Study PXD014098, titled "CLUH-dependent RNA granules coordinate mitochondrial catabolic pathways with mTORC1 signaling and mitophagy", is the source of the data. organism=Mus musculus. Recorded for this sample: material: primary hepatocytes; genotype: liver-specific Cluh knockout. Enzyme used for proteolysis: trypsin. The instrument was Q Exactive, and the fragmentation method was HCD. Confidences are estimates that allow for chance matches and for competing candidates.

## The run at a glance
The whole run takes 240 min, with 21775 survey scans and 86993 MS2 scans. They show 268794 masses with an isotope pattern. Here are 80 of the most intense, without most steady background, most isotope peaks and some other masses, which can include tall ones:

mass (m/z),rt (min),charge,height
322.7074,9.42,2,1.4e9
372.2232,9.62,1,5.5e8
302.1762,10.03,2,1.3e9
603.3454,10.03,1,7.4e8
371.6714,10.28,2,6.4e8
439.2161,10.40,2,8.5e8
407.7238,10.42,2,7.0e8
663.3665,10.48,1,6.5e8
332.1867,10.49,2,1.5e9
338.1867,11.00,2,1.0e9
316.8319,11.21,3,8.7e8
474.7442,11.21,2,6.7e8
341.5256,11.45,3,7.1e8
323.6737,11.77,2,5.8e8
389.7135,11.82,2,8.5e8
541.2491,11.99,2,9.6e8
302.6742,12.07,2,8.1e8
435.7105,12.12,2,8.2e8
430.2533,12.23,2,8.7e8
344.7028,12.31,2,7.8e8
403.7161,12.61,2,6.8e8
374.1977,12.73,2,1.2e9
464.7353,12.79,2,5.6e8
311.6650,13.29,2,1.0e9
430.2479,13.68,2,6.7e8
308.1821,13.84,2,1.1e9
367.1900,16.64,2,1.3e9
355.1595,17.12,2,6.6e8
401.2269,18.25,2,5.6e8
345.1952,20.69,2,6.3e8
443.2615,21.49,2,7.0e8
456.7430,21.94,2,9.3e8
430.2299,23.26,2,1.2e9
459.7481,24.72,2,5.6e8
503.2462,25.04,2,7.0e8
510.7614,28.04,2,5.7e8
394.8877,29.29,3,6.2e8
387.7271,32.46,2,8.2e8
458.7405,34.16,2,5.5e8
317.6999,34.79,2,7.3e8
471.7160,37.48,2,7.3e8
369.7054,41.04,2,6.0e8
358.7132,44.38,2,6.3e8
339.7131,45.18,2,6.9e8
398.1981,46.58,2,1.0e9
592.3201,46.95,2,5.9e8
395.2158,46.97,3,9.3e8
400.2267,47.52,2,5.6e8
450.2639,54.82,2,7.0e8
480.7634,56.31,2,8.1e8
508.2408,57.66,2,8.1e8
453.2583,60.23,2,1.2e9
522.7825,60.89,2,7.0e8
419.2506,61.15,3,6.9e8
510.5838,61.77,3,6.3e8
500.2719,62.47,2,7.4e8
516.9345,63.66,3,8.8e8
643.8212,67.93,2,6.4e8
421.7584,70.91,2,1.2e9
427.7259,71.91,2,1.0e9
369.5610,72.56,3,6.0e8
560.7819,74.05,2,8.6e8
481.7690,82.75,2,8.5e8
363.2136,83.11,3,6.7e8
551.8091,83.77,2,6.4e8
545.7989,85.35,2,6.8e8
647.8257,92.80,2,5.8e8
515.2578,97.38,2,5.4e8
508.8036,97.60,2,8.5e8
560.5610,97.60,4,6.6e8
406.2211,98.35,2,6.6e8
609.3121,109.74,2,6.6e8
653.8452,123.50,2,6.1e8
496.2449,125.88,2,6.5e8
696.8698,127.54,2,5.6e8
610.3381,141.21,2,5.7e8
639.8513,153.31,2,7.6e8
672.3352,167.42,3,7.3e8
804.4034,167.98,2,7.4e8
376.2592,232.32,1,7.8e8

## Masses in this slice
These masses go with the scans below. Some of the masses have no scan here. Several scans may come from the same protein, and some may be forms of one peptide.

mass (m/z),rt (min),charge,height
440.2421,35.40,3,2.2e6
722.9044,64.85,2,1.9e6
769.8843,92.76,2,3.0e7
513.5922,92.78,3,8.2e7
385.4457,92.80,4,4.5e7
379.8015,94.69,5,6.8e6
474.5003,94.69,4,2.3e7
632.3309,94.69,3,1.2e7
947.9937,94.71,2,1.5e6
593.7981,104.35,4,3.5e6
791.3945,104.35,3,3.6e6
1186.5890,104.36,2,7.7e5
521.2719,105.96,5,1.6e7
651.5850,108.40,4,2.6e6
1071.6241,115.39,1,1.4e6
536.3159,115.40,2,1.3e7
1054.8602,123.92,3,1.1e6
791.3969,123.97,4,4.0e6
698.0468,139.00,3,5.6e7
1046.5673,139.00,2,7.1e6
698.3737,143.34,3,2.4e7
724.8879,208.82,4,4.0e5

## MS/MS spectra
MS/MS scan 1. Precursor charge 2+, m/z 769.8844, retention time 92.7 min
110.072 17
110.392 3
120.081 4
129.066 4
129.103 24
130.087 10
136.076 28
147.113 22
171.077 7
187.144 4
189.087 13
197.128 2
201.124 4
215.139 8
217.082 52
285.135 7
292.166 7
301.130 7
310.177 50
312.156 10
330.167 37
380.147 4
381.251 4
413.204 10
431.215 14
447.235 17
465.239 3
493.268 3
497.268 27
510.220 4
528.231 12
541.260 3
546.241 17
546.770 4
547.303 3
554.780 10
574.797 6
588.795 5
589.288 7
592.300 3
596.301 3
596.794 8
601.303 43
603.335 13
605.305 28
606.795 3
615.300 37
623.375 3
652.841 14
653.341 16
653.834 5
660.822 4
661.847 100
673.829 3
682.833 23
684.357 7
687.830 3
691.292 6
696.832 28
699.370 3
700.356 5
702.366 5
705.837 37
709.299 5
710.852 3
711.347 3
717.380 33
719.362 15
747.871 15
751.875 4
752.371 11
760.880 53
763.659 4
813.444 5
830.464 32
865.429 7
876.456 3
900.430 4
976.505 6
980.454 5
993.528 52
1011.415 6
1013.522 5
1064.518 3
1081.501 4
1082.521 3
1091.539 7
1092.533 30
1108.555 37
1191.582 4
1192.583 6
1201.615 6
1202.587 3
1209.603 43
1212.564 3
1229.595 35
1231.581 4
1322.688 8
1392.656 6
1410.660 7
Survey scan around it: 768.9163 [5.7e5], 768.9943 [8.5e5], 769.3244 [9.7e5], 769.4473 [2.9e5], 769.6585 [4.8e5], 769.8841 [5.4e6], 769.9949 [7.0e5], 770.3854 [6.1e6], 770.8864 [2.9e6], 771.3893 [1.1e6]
Sequence: TDLTDYLNRHYK 99%
Peak assignments: y10^2+ at 661.85 | parent-18^2+ at 760.88 | b2 at 217.08 | y7 at 993.53 | y2 at 310.18 | y9 at 1209.60 | b3 at 330.17 | y8 at 1108.56 | b10^2+ at 615.30 | b10 at 1229.60 | y5 at 717.38 | y6 at 830.46 | b9 at 1092.53 | y9^2+ at 605.31 | b11^2+ at 696.83 | imm(Y) at 136.08 | y7^2+ at 497.27 | y1-18 at 129.10 | y1 at 147.11 | b5 at 546.24 | imm(H) at 110.07 | y3 at 447.24 | y10-18^2+ isotope at 653.34 | y11^2+ at 719.36 | b4 at 431.22 | y10-18^2+ at 652.84 | y4 at 603.34 | a2 at 189.09 | b5-18 at 528.23 | b4-18 at 413.20 | y1-17 at 130.09 | y8^2+ at 554.78 | b3-18 at 312.16 | y10 at 1322.69 | y9-17^2+ at 596.79 | int LT at 215.14 | y2-18 at 292.17 | int HY at 301.13 | y7-17 at 976.51 | y9-17 at 1192.58 | b11 at 1392.66 | b6-18 at 691.29 | y6-17 at 813.44 | b6 at 709.30 | y5-17 at 700.36 | y9-18 at 1191.58 | int TDY at 380.15 | int LT-28 at 187.14 | b9^2+ at 546.77 | b11-18^2+ at 687.83 | int YLNR at 547.30 | b10-17 at 1212.56 | y11-17^2+ at 710.85 | y9-18^2+ at 596.30 | int LT-18 at 197.13

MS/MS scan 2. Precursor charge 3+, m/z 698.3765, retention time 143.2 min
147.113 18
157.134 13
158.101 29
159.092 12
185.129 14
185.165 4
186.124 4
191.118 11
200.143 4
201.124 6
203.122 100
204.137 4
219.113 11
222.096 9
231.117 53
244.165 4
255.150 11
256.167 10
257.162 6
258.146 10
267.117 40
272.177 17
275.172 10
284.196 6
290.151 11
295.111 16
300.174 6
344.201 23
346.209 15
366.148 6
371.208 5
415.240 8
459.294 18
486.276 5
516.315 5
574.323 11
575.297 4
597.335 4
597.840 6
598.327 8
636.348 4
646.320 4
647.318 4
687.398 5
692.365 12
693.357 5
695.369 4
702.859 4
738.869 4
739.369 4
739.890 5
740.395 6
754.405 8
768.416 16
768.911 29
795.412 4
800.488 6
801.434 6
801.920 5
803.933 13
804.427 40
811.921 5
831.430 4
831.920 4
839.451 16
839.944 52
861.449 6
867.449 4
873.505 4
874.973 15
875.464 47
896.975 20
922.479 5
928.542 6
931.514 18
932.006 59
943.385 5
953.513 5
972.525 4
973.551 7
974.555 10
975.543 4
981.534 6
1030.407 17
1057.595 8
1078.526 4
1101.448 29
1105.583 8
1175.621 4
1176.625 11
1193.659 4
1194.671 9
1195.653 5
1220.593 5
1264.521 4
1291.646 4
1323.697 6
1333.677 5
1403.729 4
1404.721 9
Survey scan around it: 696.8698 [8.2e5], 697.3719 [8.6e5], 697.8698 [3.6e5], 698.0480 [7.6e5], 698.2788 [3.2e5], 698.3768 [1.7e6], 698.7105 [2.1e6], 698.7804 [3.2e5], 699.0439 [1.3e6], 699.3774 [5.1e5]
Sequence: MVLAAAGGVEHQ(+0.98)QLLDLAQK 90% or MVLAAAGGVEHQQ(+0.98)LLDLAQK 5%
Peak assignments (best match): a2 at 203.12 | y18^2+ at 932.01 | b2 at 231.12 | y16^2+ at 839.94 | y17^2+ at 875.46 | y15^2+ at 804.43 | y14^2+ at 768.91 | b3 at 344.20 | y4 at 459.29 | y1 at 147.11 | y3 at 346.21 | int LA at 185.13 | int LA-28 at 157.13 | parent-18^3+ at 692.37 | y5 at 574.32 | y2 at 275.17 | y2-17 at 258.15 | int LAA at 256.17 | y9 at 1057.60 | b4 at 415.24 | y13^2+ at 740.40 | y2-18 at 257.16 | int VLA at 284.20 | y11 at 1323.70 | y19^2+ at 981.53 | y8 at 928.54 | y7 at 800.49 | b5 at 486.28 | y16-17^2+ at 831.43 | y19-18^2+ at 972.53 | b13^2+ at 647.32

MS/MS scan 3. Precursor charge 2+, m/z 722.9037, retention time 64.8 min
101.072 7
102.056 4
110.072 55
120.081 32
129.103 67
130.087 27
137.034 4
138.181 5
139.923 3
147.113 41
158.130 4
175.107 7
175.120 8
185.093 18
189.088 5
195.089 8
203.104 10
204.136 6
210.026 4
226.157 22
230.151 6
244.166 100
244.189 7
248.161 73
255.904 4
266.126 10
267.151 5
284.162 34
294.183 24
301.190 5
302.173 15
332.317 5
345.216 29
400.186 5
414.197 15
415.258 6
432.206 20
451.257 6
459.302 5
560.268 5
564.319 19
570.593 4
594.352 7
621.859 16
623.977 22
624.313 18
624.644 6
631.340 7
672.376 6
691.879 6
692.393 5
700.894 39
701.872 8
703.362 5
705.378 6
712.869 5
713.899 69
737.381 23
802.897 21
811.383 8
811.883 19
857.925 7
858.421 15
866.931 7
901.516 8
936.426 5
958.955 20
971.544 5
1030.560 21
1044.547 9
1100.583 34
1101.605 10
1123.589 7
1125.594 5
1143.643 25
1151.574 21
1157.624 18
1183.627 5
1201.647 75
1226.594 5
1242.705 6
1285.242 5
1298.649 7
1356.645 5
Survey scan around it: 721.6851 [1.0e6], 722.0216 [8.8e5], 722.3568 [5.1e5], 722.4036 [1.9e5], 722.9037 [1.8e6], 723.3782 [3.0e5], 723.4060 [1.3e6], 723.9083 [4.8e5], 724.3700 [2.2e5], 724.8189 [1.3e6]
Sequence: TTVIEGRITETPK 99%
Peak assignments: y2 at 244.17 | b11 at 1201.65 | parent-18^2+ at 713.90 | y1-18 at 129.10 | y1 at 147.11 | b10 at 1100.58 | b3-18 at 284.16 | y3 at 345.22 | y1-17 at 130.09 | y10 at 1143.64 | y2-18 at 226.16 | y9 at 1030.56 | b2-18 at 185.09 | y11^2+ at 621.86 | b3 at 302.17 | b2 at 203.10 | y8 at 901.52 | a2 at 175.11 | y11 at 1242.71 | b4 at 415.26 | y8^2+ at 451.26 | y12^2+ at 672.38 | b11-18 at 1183.63 | b9 at 971.54 | imm(E) at 102.06

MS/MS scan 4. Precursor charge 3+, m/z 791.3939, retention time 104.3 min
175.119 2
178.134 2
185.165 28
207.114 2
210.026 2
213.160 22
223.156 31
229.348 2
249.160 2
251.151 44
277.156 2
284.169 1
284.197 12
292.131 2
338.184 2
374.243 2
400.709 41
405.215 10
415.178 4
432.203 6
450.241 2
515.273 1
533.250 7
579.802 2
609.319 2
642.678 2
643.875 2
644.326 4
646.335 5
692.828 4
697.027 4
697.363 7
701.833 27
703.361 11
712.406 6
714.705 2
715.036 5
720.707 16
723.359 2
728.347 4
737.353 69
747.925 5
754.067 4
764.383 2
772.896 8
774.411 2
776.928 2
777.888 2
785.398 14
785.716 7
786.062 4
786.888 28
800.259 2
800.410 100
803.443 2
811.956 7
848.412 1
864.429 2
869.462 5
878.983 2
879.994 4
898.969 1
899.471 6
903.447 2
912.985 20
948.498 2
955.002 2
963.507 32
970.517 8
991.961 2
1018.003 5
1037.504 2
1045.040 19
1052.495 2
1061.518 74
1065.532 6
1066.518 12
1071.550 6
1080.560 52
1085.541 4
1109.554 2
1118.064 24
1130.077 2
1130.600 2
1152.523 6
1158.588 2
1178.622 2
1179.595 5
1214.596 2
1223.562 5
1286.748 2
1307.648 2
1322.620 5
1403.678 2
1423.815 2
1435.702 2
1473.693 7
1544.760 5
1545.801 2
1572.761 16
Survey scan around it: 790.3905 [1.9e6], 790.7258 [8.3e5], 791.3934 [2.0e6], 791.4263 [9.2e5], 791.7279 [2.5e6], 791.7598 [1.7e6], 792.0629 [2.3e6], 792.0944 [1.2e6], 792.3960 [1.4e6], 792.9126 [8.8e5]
Sequence: HLSSVSRVYEEDAVPGLTPC(+57.02)R 99%
Peak assignments: y7 at 800.41 | y19^2+ at 1061.52 | b13^2+ at 737.35 | b2 at 251.15 | y7^2+ at 400.71 | a2 at 223.16 | b14^2+ at 786.89 | b12^2+ at 701.83 | y20^2+ at 1118.06 | b14 at 1572.76 | parent-18^3+ at 785.40 | y6 at 703.36 | y9 at 970.52 | parent-17^3+ at 785.72 | y4 at 533.25 | b13 at 1473.69 | y3 at 432.20 | y8 at 899.47 | y5 at 646.34 | y18^2+ at 1018.00 | b11^2+ at 644.33 | b13-18^2+ at 728.35 | y3-17 at 415.18 | y10 at 1085.54 | b12-18^2+ at 692.83 | b14-18^2+ at 777.89 | b10^2+ at 579.80 | y1 at 175.12 | y8^2+ at 450.24 | y11 at 1214.60 | b10 at 1158.59 | a10 at 1130.60 | b3 at 338.18 | y20-17^2+ at 1109.55 | b9^2+ at 515.27

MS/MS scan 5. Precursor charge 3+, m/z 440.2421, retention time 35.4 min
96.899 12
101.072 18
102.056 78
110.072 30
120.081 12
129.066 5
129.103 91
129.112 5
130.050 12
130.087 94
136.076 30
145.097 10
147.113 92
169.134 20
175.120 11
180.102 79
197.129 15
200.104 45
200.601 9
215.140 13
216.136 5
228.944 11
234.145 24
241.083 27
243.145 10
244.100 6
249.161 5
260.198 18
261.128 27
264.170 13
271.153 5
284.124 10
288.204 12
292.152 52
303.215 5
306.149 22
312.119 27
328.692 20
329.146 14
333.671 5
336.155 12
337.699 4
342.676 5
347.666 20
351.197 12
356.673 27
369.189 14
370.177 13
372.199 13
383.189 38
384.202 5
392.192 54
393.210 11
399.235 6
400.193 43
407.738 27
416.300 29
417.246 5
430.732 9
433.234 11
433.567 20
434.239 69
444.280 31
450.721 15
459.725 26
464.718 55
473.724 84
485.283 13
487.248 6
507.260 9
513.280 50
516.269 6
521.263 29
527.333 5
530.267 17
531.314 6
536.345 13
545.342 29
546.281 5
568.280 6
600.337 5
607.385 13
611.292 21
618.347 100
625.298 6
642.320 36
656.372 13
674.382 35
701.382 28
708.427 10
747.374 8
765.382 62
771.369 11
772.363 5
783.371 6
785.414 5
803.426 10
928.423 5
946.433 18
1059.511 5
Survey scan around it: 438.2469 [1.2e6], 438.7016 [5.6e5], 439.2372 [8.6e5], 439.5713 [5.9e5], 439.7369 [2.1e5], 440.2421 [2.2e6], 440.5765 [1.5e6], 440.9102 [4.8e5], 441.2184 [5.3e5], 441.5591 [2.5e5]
Sequence: STREHTAYLIK 99%
Peak assignments: y1-17 at 130.09 | y1 at 147.11 | y1-18 at 129.10 | b8^2+ at 473.72 | imm(E) at 102.06 | parent-18^3+ at 434.24 | b8-18^2+ at 464.72 | b7^2+ at 392.19 | b7-18^2+ at 383.19 | imm(Y) at 136.08 | imm(H) at 110.07 | b9-18^2+ at 521.26 | b6^2+ at 356.67 | b5^2+ at 306.15 | b5 at 611.29 | b6-18^2+ at 347.67 | y2 at 260.20 | b8 at 946.43 | b9^2+ at 530.27 | y4 at 536.35 | y5 at 607.39 | int TAY at 336.16 | y6 at 708.43 | b7 at 783.37 | b8-18 at 928.42

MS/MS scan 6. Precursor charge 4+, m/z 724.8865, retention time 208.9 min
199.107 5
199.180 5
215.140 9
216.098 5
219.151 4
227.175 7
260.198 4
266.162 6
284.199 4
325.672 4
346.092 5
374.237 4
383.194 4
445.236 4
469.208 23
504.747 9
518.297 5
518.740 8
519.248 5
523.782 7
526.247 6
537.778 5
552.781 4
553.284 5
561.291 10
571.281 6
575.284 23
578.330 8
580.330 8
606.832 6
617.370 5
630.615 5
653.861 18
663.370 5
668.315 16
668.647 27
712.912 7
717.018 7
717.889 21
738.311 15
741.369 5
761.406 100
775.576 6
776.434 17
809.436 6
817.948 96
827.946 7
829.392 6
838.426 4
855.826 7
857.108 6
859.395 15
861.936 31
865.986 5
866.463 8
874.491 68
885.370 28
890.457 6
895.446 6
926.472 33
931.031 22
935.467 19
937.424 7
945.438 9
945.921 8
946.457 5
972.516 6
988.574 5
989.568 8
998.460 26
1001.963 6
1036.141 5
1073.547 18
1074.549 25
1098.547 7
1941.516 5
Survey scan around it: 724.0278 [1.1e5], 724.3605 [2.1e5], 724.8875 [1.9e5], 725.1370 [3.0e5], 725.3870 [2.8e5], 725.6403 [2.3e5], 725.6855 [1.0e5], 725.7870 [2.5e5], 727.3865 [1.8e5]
Sequence: HKYTYEDVLLLSQFIRPYGGMLPR 90%
Peak assignments: y13^2+ at 761.41 | y14^2+ at 817.95 | y15^2+ at 874.49 | b7^2+ at 469.21 | b9^2+ at 575.28 | y16^2+ at 931.03 | y12^2+ at 717.89 | y11^2+ at 653.86 | b8^2+ at 518.74 | y10^2+ at 580.33 | int LL at 227.18 | y9^2+ at 523.78 | y14-17^2+ at 809.44 | y8 at 890.46 | b2 at 266.16 | int SQ at 216.10 | int LL-28 at 199.18
Probably mixed in: ADHGDEIFLVFGYQFGNIK, charge 3, m/z 724.03; its peaks: y2 at 260.20 | y5 at 578.33 | b7 at 738.31 | y8 at 926.47 | b9 at 998.46 | y9 at 1073.55

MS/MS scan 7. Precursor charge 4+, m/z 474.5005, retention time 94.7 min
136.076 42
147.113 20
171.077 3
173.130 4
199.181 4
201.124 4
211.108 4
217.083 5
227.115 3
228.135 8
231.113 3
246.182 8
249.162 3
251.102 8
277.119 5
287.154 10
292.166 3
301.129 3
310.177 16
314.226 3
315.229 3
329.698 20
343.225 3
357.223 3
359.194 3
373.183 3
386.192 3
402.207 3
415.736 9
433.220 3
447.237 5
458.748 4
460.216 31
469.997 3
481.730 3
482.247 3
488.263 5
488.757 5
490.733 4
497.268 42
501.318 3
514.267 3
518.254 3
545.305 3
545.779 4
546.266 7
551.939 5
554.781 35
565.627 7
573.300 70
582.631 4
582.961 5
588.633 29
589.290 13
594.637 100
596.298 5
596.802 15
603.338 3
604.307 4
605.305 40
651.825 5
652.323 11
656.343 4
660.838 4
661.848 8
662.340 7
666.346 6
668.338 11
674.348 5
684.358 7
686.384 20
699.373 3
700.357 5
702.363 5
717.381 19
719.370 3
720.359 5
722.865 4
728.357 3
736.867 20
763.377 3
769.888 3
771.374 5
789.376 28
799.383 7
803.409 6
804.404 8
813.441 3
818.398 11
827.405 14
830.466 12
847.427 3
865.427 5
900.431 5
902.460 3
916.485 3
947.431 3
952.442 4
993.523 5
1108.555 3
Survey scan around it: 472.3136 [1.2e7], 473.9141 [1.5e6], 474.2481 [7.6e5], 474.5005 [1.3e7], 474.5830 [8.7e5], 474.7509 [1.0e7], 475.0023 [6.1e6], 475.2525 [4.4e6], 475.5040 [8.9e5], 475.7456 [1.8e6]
Against scan 1, this peptide measures about 356.22 Da heavier. Recurring here: scan 1's y5, y6, y7, y7^2+, y8, y8^2+, y9^2+ and y10^2+. Shifted by that mass: that scan's b2 to 573.30 (b5 here), b3 to 686.38 (b6 here), b5 to 902.46 (b8 here).
Sequence: LSRTDLTDYLNRHYK 99%
Peak assignments: y14^3+ at 594.64 | b5 at 573.30 | y7^2+ at 497.27 | imm(Y) at 136.08 | y9^2+ at 605.31 | y8^2+ at 554.78 | int SRTD at 460.22 | y1 at 147.11 | b6 at 686.38 | y5 at 717.38 | y2 at 310.18 | y6 at 830.47 | b5^2+ at 287.15 | y6^2+ at 415.74 | y10^2+ at 661.85 | int LN at 228.14 | y13^3+ at 565.63 | y8-17^2+ at 546.27 | y7 at 993.52 | y5-17 at 700.36 | int TD at 217.08 | y9-18^2+ at 596.30 | y3 at 447.24 | y7-17^2+ at 488.76 | y8-18^2+ at 545.78 | b2 at 201.12 | a2 at 173.13 | y8 at 1108.56 | y12^2+ at 769.89 | b8 at 902.46 | b3 at 357.22 | y4 at 603.34 | a5 at 545.31 | y2-18 at 292.17 | y5^2+ at 359.19 | int HY at 301.13 | y6-17 at 813.44 | parent-18^4+ at 470.00 | int RTD at 373.18

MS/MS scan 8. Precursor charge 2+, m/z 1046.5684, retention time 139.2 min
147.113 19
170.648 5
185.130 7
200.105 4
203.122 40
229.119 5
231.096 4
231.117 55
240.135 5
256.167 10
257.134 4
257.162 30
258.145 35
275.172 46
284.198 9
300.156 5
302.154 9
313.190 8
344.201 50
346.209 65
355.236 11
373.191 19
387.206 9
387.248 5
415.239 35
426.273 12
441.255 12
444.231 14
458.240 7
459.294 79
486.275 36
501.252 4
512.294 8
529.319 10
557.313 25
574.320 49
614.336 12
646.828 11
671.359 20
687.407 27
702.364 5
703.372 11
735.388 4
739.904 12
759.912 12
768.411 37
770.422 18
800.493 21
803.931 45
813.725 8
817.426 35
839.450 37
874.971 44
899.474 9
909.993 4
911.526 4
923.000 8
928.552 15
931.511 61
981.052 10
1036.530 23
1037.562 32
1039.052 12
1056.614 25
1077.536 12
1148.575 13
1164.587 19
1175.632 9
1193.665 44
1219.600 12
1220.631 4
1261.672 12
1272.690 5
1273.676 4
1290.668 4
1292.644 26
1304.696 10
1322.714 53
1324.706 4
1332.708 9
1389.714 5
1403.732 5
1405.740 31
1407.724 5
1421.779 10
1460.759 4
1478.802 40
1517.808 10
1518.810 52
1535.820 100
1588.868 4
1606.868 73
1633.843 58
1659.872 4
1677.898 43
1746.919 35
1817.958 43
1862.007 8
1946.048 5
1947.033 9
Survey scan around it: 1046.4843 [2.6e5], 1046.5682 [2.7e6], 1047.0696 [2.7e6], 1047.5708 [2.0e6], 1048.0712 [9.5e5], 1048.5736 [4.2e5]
Compared with scan 2, this peptide measures about 0.99 Da lighter. The peaks in common include that scan's b5, y1, y2, y3, y4, y5, y7 and y8. Moved by the same mass, divided by the ion's charge: that scan's b13^2+ to 646.83, y9 to 1056.61, y11 to 1322.71, y13^2+ to 739.90, y14^2+ to 768.41.
Sequence: MVLAAAGGVEHQQLLDLAQK 99%
Peak assignments: y14 at 1535.82 | y4 at 459.29 | y15 at 1606.87 | y3 at 346.21 | y18^2+ at 931.51 | b16 at 1633.84 | b2 at 231.12 | y11 at 1322.71 | b15 at 1518.81 | b3 at 344.20 | y5 at 574.32 | y2 at 275.17 | y15^2+ at 803.93 | y17^2+ at 874.97 | y10 at 1193.67 | y16 at 1677.90 | b18 at 1817.96 | y13 at 1478.80 | a2 at 203.12 | y16^2+ at 839.45 | y14^2+ at 768.41 | b5 at 486.28 | b4 at 415.24 | y2-17 at 258.15 | b17 at 1746.92 | b16^2+ at 817.43 | parent-18^2+ at 1037.56 | b14 at 1405.74 | y2-18 at 257.16 | y6 at 687.41 | b13 at 1292.64 | b6 at 557.31 | y9 at 1056.61 | b11 at 1036.53 | y7 at 800.49 | b8 at 671.36 | y1 at 147.11 | b12 at 1164.59 | b9 at 770.42 | y8 at 928.55 | y13^2+ at 739.90 | b7 at 614.34 | b15^2+ at 759.91 | int QLL at 355.24 | b14^2+ at 703.37 | b13^2+ at 646.83 | y12 at 1421.78 | y11-18 at 1304.70 | y19^2+ at 981.05 | y14-18 at 1517.81 | int LAA at 256.17 | a6 at 529.32 | int VLA at 284.20 | b10 at 899.47 | int LAQ at 313.19 | y18-17^2+ at 923.00 | y18 at 1862.01 | int LA at 185.13 | int VE at 229.12 | int DLA at 300.16 | b19 at 1946.05 | y8-17 at 911.53 | y16-18 at 1659.87 | y15-18 at 1588.87 | int AQ at 200.11

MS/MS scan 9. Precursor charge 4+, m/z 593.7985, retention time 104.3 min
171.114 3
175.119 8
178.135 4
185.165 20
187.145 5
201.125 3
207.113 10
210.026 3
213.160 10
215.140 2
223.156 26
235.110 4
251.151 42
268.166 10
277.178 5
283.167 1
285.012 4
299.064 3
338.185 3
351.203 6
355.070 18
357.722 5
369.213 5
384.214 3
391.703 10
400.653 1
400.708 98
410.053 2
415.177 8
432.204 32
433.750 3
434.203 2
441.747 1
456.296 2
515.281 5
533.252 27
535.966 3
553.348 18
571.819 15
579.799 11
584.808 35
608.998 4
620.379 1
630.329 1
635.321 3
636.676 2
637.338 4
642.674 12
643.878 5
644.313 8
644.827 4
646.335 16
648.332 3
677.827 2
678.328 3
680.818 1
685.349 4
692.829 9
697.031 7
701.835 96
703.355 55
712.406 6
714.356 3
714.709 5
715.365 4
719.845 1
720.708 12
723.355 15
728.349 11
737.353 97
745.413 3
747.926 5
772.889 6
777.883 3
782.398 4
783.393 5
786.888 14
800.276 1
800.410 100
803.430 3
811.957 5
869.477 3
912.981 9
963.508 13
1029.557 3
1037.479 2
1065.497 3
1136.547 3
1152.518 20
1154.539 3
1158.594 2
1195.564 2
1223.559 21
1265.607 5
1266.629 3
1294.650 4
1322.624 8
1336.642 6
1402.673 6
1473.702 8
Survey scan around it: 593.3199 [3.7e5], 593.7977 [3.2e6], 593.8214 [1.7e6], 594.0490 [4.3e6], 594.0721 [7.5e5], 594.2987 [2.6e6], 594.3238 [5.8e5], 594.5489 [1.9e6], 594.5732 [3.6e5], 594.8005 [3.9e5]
The same neutral mass as scan 4, at another charge and at about the same time. Shared peaks include that scan's b14^2+, y1, y3, y4, y5, y6, y7 and y7^2+.
Sequence: HLSSVSRVYEEDAVPGLTPC(+57.02)R 99%
Peak assignments: y7 at 800.41 | y7^2+ at 400.71 | b13^2+ at 737.35 | b12^2+ at 701.84 | y6 at 703.36 | b2 at 251.15 | y3 at 432.20 | y4 at 533.25 | a2 at 223.16 | y5 at 646.34 | b14^2+ at 786.89 | b10^2+ at 579.80 | b13-18^2+ at 728.35 | int AVP at 268.17 | y7-18^2+ at 391.70 | b12-18^2+ at 692.83 | b13 at 1473.70 | y3-17 at 415.18 | y1 at 175.12 | b12 at 1402.67 | int PGLT at 369.21 | int LT-28 at 187.15 | b9^2+ at 515.28 | y7-18 at 782.40 | y6-18 at 685.35 | int LS at 201.13 | b14-18^2+ at 777.88 | b11-18^2+ at 635.32 | b8^2+ at 433.75 | int AV at 171.11 | b9 at 1029.56 | b3 at 338.19 | b7^2+ at 384.21 | int LT at 215.14 | b10 at 1158.59

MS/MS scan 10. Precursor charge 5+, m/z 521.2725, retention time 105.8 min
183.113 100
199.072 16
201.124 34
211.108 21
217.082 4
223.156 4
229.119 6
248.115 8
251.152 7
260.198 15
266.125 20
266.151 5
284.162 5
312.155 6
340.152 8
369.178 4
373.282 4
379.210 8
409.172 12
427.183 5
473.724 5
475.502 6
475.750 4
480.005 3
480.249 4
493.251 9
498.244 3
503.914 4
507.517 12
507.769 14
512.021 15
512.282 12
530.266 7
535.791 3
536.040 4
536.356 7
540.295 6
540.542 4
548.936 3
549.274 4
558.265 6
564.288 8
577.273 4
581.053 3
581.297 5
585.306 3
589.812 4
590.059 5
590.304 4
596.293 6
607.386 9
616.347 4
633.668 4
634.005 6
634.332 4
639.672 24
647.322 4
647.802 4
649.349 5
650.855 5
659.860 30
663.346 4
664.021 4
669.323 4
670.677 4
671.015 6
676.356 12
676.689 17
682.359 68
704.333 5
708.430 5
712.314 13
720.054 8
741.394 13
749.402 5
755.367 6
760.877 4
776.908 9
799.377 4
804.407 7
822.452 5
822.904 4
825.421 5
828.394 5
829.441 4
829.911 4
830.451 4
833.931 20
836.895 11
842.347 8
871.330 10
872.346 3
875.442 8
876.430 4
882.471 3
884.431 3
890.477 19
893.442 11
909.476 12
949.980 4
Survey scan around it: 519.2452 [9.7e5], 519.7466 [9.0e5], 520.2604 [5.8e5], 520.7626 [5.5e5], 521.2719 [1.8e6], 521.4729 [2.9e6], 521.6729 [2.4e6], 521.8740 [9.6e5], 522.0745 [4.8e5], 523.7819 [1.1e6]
Against scan 5, this peptide measures about 1283.62 Da heavier. Recurring here: that scan's y2, y5 and y6.
Sequence: EVESIGAHLNAYSTREHTAYLIK 99%
Peak assignments: y18^3+ at 682.36 | a2 at 201.12 | y11^2+ at 659.86 | y16^3+ at 639.67 | b2-18 at 211.11 | y14^2+ at 833.93 | int GAH at 266.13 | y15^2+ at 890.48 | y2 at 260.20 | y12^2+ at 741.39 | y13^2+ at 776.91 | y5 at 607.39 | int IGAH at 379.21 | y19^3+ at 720.05 | b3-18 at 340.15 | b2 at 229.12 | y11-18^2+ at 650.86 | y14-17^2+ at 825.42 | y6 at 708.43 | b4-18 at 427.18 | y10^2+ at 616.35 | y3 at 373.28 | y17^3+ at 663.35

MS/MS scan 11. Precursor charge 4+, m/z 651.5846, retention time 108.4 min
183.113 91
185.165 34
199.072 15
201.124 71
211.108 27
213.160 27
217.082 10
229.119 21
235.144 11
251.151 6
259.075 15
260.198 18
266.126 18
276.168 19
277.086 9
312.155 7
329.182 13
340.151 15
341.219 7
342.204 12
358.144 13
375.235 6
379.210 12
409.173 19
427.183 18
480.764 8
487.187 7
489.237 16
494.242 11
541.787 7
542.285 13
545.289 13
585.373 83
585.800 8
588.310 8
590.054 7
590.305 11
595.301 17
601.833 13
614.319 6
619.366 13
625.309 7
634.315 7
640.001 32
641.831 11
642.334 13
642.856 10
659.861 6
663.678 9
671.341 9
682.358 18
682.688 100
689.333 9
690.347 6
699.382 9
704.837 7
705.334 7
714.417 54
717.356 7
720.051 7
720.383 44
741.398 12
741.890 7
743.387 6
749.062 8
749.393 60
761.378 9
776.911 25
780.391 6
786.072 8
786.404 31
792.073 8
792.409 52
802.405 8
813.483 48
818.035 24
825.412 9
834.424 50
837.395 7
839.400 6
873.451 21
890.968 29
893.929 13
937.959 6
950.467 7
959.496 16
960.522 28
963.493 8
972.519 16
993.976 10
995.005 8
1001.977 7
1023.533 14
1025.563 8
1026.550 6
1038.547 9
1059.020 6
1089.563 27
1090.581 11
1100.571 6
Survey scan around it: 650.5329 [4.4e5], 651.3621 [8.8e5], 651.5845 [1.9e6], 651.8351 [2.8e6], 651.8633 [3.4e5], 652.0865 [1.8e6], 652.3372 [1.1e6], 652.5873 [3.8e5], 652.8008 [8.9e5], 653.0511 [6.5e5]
Relative to scan 10, this peptide measures about 0.98 Da heavier. The peaks in common include scan 10's b2, y2, y11^2+, y12^2+ and y13^2+. Shifted by that mass, divided by the ion's charge: scan 10's y14^2+ to 834.42, y15^2+ to 890.97, y16^3+ to 640.00, y17^3+ to 663.68, y18^3+ to 682.69.
Sequence: EVESIGAHLN(+0.98)AYSTREHTAYLIK 99%
Peak assignments: y18^3+ at 682.69 | a2 at 201.12 | y20^3+ at 749.39 | y21^3+ at 792.41 | y14^2+ at 834.42 | y19^3+ at 720.38 | y16^3+ at 640.00 | y15^2+ at 890.97 | b2-18 at 211.11 | y13^2+ at 776.91 | b2 at 229.12 | int GAH at 266.13 | b4-18 at 427.18 | y2 at 260.20 | y16^2+ at 959.50 | b3-18 at 340.15 | y18^2+ at 1023.53 | int SIGA at 329.18 | int IGAH at 379.21 | y12^2+ at 741.40 | y17^3+ at 663.68 | y17^2+ at 995.01 | y11^2+ at 659.86

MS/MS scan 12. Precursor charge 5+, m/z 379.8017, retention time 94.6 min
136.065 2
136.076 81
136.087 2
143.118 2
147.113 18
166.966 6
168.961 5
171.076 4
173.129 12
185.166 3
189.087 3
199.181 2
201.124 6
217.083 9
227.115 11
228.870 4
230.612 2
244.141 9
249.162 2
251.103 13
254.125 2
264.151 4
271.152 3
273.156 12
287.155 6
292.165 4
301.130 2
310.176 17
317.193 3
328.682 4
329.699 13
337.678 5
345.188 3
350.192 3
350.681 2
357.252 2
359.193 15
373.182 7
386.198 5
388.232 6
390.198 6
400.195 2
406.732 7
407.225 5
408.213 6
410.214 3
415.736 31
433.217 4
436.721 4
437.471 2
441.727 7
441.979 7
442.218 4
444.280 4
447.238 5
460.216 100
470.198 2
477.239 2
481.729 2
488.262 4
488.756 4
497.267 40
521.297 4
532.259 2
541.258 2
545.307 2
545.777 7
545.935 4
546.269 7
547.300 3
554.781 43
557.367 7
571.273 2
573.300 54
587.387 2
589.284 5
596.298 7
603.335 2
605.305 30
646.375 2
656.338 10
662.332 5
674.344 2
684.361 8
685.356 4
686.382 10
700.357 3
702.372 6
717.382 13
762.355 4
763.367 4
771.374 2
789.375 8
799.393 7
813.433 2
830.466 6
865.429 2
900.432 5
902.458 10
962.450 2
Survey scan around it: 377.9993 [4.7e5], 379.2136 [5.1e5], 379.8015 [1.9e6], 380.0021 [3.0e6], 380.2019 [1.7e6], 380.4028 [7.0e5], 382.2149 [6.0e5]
The same neutral mass as scan 7, at another charge and at about the same time. Recurring here: that scan's y4, y5, y5^2+, y6, y6^2+, y7^2+, y8^2+ and y9^2+.
Sequence: LSRTDLTDYLNRHYK 99%
Peak assignments: int SRTD at 460.22 | imm(Y) at 136.08 | b5 at 573.30 | y8^2+ at 554.78 | y7^2+ at 497.27 | y6^2+ at 415.74 | y9^2+ at 605.31 | y1 at 147.11 | y2 at 310.18 | y5^2+ at 359.19 | y5 at 717.38 | a2 at 173.13 | b8 at 902.46 | b6 at 686.38 | int TD at 217.08 | int SR at 244.14 | int RTD at 373.18 | y9-18^2+ at 596.30 | y8-18^2+ at 545.78 | y8-17^2+ at 546.27 | b5^2+ at 287.16 | y6 at 830.47 | b2 at 201.12 | int NRH at 408.21 | y6-17^2+ at 407.23 | y3 at 447.24 | int LNRH at 521.30 | y7-17^2+ at 488.76 | y2-18 at 292.17 | int SRT at 345.19 | y5-17 at 700.36 | int TD-28 at 189.09 | int NR at 271.15 | int YLNR at 547.30 | y5-17^2+ at 350.68 | y4 at 603.34 | int NRHY at 571.27 | y6-17 at 813.43 | a5 at 545.31 | int HY at 301.13

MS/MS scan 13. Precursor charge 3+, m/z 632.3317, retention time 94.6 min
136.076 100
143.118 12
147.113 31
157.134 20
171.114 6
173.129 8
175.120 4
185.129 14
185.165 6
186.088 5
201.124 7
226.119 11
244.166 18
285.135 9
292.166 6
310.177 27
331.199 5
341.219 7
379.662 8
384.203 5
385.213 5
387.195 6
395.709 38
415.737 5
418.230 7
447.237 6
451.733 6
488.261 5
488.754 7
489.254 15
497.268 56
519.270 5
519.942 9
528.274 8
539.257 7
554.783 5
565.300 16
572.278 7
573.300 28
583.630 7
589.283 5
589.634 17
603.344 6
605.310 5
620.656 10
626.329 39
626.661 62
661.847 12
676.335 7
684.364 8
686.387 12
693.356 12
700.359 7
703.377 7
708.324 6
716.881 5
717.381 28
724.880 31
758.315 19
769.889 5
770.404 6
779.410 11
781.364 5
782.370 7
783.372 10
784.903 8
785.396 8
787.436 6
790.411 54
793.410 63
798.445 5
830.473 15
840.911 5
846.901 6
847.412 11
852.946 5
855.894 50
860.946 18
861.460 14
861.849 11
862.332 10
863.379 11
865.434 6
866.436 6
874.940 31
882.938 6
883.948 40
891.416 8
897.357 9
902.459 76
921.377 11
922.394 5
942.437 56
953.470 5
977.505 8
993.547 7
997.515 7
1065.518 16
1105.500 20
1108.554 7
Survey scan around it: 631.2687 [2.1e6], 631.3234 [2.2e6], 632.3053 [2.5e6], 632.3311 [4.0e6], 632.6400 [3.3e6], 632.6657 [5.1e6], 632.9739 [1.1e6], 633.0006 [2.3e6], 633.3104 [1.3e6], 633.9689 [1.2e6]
The same neutral mass as scan 7, in a different charge state and at about the same time. Recurring here: that scan's y6, y6^2+, y7^2+, y8, y8^2+, y9^2+, y10^2+ and y12^2+.
Sequence: LSRTDLTDYLNRHYK 99%
Peak assignments: imm(Y) at 136.08 | b8 at 902.46 | b13^2+ at 793.41 | parent-17^3+ at 626.66 | y7^2+ at 497.27 | parent-18^3+ at 626.33 | b14^2+ at 874.94 | y1 at 147.11 | b12^2+ at 724.88 | y5 at 717.38 | b5 at 573.30 | y2 at 310.18 | b9 at 1065.52 | y6 at 830.47 | y10^2+ at 661.85 | b6 at 686.39 | a2 at 173.13 | b13-17^2+ at 784.90 | y8 at 1108.55 | y5-17 at 700.36 | b2 at 201.12 | y7-17^2+ at 488.75 | b7-17 at 770.40 | b14-17^2+ at 866.44 | b7 at 787.44 | y3 at 447.24 | y14-17^2+ at 882.94 | b8^2+ at 451.73 | y4 at 603.34 | y2-18 at 292.17 | y12^2+ at 769.89 | y6^2+ at 415.74 | y9^2+ at 605.31 | y8^2+ at 554.78 | b7-18^2+ at 385.21

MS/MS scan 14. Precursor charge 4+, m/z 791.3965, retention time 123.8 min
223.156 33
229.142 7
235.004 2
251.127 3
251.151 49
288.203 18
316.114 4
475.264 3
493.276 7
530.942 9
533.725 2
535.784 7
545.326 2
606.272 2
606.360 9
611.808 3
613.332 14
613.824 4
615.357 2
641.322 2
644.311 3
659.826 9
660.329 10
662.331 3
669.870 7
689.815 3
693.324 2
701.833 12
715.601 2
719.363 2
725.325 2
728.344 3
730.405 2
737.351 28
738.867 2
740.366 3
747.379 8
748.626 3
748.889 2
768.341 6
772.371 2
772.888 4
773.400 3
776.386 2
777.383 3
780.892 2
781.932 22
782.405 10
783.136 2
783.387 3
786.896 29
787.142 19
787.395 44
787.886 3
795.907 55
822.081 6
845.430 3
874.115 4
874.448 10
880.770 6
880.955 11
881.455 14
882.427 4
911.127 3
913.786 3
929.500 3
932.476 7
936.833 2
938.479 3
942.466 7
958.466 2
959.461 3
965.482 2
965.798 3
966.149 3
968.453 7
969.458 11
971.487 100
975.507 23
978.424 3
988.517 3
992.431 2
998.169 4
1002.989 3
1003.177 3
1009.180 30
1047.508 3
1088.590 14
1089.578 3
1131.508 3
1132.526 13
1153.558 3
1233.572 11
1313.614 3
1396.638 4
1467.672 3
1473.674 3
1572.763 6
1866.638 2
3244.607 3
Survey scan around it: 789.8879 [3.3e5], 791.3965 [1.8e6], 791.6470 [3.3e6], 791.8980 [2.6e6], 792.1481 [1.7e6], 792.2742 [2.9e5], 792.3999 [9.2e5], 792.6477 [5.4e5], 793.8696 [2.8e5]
Against scan 9, the neutral mass is about 790.39 Da heavier. The peaks in common include scan 9's b2, b12^2+, b13, b13^2+ and b14^2+. Shifted by that mass, divided by the ion's charge: that scan's y7^2+ to 795.91 (y14^2+ here).
Sequence: HLSSVSRVYEEDAVPGLTPC(+57.02)RFTGSEIR 90%
Peak assignments: y26^3+ at 971.49 | y14^2+ at 795.91 | b2 at 251.15 | y14-17^2+ at 787.40 | a2 at 223.16 | y27^3+ at 1009.18 | b14^2+ at 786.90 | b13^2+ at 737.35 | parent-17^4+ at 787.14 | y2 at 288.20 | y16^2+ isotope at 881.46 | b12^2+ at 701.83 | y16^2+ at 880.96 | y14^3+ at 530.94 | y13^2+ at 747.38 | y25^3+ at 942.47 | b14 at 1572.76 | int EDA at 316.11 | y18^2+ at 1002.99 | b13-18^2+ at 728.34 | y15^2+ at 845.43 | y11^2+ at 662.33 | y17^2+ at 938.48 | y10^2+ at 611.81 | b11^2+ at 644.31 | b13 at 1473.67 | b12-17^2+ at 693.32 | y13-17^2+ at 738.87
Probably mixed in: ELLHLGC(+57.02)NVVIASR, charge 2, m/z 790.93; its peaks: b4 at 493.28 | b5 at 606.36 | y9 at 975.51 | y10 at 1088.59

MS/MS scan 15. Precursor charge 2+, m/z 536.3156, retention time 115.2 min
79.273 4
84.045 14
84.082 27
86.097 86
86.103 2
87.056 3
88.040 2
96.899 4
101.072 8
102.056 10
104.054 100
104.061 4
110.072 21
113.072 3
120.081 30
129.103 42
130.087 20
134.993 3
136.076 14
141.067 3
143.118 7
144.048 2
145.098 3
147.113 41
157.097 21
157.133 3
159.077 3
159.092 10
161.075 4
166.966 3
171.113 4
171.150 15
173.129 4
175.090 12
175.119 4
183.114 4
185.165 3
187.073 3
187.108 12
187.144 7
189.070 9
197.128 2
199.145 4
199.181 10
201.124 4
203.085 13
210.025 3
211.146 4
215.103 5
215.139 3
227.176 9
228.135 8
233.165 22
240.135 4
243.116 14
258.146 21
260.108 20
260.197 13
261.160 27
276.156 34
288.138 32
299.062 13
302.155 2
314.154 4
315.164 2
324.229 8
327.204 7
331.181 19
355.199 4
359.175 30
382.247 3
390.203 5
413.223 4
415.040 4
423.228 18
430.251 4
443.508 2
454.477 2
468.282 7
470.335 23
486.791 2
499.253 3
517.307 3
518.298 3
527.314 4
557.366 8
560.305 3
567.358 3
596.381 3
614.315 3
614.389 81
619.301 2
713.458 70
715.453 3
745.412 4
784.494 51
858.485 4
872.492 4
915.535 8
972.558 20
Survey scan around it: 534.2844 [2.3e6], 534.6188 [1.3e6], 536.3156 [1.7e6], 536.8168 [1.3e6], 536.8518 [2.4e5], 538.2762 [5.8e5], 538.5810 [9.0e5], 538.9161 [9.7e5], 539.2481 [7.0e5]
Sequence: VGMAVGSPLLK 99%
Peak assignments: imm(M) at 104.05 | imm(L/I) at 86.10 | y6 at 614.39 | y7 at 713.46 | y8 at 784.49 | a2 at 129.10 | y1 at 147.11 | b3 at 288.14 | b4 at 359.18 | imm(K-17) at 84.08 | y4 at 470.34 | b2 at 157.10 | y1-17 at 130.09 | y10 at 972.56 | int GMA at 260.11 | a4 at 331.18 | int MA at 203.09 | y2 at 260.20 | int MA-28 at 175.09 | int LL-28 at 199.18 | int LL at 227.18 | int GM at 189.07 | y5 at 557.37 | int AVG at 228.14 | y9 at 915.54 | int PLL at 324.23 | int AV-28 at 143.12 | int AV at 171.11 | parent-18^2+ at 527.31 | int GM-28 at 161.08 | int PL at 211.15 | int GSPL at 355.20 | y6-18 at 596.38 | int MAV at 302.16

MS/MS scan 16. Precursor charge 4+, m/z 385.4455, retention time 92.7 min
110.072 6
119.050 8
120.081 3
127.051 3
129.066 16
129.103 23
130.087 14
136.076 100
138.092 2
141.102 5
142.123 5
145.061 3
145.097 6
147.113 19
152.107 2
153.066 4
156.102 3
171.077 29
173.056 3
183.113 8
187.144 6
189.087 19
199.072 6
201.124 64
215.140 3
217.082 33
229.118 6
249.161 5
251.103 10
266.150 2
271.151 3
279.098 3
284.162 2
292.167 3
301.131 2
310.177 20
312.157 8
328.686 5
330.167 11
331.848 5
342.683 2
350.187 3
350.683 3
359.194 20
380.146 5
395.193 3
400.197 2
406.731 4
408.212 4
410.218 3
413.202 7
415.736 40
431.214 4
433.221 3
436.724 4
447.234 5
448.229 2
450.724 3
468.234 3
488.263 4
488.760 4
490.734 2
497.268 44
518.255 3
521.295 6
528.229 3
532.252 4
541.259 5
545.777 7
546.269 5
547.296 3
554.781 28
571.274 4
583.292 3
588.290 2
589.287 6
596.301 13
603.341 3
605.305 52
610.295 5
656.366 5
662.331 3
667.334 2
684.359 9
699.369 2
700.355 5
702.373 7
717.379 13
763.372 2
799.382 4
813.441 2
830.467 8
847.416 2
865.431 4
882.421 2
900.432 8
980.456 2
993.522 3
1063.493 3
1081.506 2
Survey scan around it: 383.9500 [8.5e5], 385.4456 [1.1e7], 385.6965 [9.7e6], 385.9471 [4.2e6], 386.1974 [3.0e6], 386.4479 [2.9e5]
Same neutral mass as scan 1, at another charge and at about the same time. The peaks in common include that scan's y3, y4, y5, y6, y7, y7^2+, y8^2+ and y9^2+.
Sequence: TDLTDYLNRHYK 99%
Peak assignments: imm(Y) at 136.08 | int DL-28 at 201.12 | y9^2+ at 605.31 | y7^2+ at 497.27 | y6^2+ at 415.74 | b2 at 217.08 | y8^2+ at 554.78 | y1-18 at 129.10 | y2 at 310.18 | y5^2+ at 359.19 | a2 at 189.09 | y1 at 147.11 | y1-17 at 130.09 | y5 at 717.38 | y9-18^2+ at 596.30 | b3 at 330.17 | int DY-28 at 251.10 | b3-18 at 312.16 | y6 at 830.47 | b4-18 at 413.20 | y8-18^2+ at 545.78 | imm(H) at 110.07 | b2-18 at 199.07 | int LNRH at 521.30 | int LT-28 at 187.14 | int DL at 229.12 | int TDY at 380.15 | y5-17 at 700.36 | y3 at 447.23 | y8-17^2+ at 546.27 | y7^3+ at 331.85 | int NRH at 408.21 | int NRHY at 571.27 | b4 at 431.21 | y2-18 at 292.17 | int NR at 271.15 | y5-17^2+ at 350.68 | int LT at 215.14 | y7 at 993.52 | int DY at 279.10 | y4 at 603.34 | b5-18 at 528.23 | int YLNR at 547.30 | y6-17 at 813.44 | int HY at 301.13

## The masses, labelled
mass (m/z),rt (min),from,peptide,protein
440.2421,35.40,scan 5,STREHTAYLIK,Uqcrc1
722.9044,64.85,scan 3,TTVIEGRITETPK,Mrps18a
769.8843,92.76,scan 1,TDLTDYLNRHYK,Uqcrc1
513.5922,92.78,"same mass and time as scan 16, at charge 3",TDLTDYLNRHYK,Uqcrc1
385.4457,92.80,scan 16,TDLTDYLNRHYK,Uqcrc1
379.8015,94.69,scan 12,LSRTDLTDYLNRHYK,Uqcrc1
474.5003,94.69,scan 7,LSRTDLTDYLNRHYK,Uqcrc1
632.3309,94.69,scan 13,LSRTDLTDYLNRHYK,Uqcrc1
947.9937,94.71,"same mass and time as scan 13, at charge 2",LSRTDLTDYLNRHYK,Uqcrc1
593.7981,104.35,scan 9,HLSSVSRVYEEDAVPGLTPC(+57.02)R,Uqcrc1
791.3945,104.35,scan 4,HLSSVSRVYEEDAVPGLTPC(+57.02)R,Uqcrc1
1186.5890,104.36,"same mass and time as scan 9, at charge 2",HLSSVSRVYEEDAVPGLTPC(+57.02)R,Uqcrc1
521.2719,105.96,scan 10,EVESIGAHLNAYSTREHTAYLIK,Uqcrc1
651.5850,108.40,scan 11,EVESIGAHLN(+0.98)AYSTREHTAYLIK,Uqcrc1
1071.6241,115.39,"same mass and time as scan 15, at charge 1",VGMAVGSPLLK,Mrps18a
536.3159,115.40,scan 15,VGMAVGSPLLK,Mrps18a
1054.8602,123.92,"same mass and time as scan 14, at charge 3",HLSSVSRVYEEDAVPGLTPC(+57.02)RFTGSEIR,Uqcrc1
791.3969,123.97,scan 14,HLSSVSRVYEEDAVPGLTPC(+57.02)RFTGSEIR,Uqcrc1
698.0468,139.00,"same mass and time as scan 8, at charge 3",MVLAAAGGVEHQQLLDLAQK,Uqcrc1
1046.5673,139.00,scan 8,MVLAAAGGVEHQQLLDLAQK,Uqcrc1
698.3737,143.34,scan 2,MVLAAAGGVEHQ(+0.98)QLLDLAQK (site uncertain),Uqcrc1
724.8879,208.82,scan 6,HKYTYEDVLLLSQFIRPYGGMLPR,Mrps18a

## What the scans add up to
- Scans 1, 2, 4, 5, 7, 8, 9, 10, 11, 12, 13, 14 and 16: 7 peptides of Cytochrome b-c1 complex subunit 1, mitochondrial (Uqcrc1, Q9CZ13). These scans cover residues 112-134, 211-225 and 229-276 of its 480 residues.
- Scans 3, 6 and 15: 3 peptides of Large ribosomal subunit protein mL66 (Mrps18a, Q99N85). These scans cover residues 46-58, 79-102 and 172-182 of its 196 residues.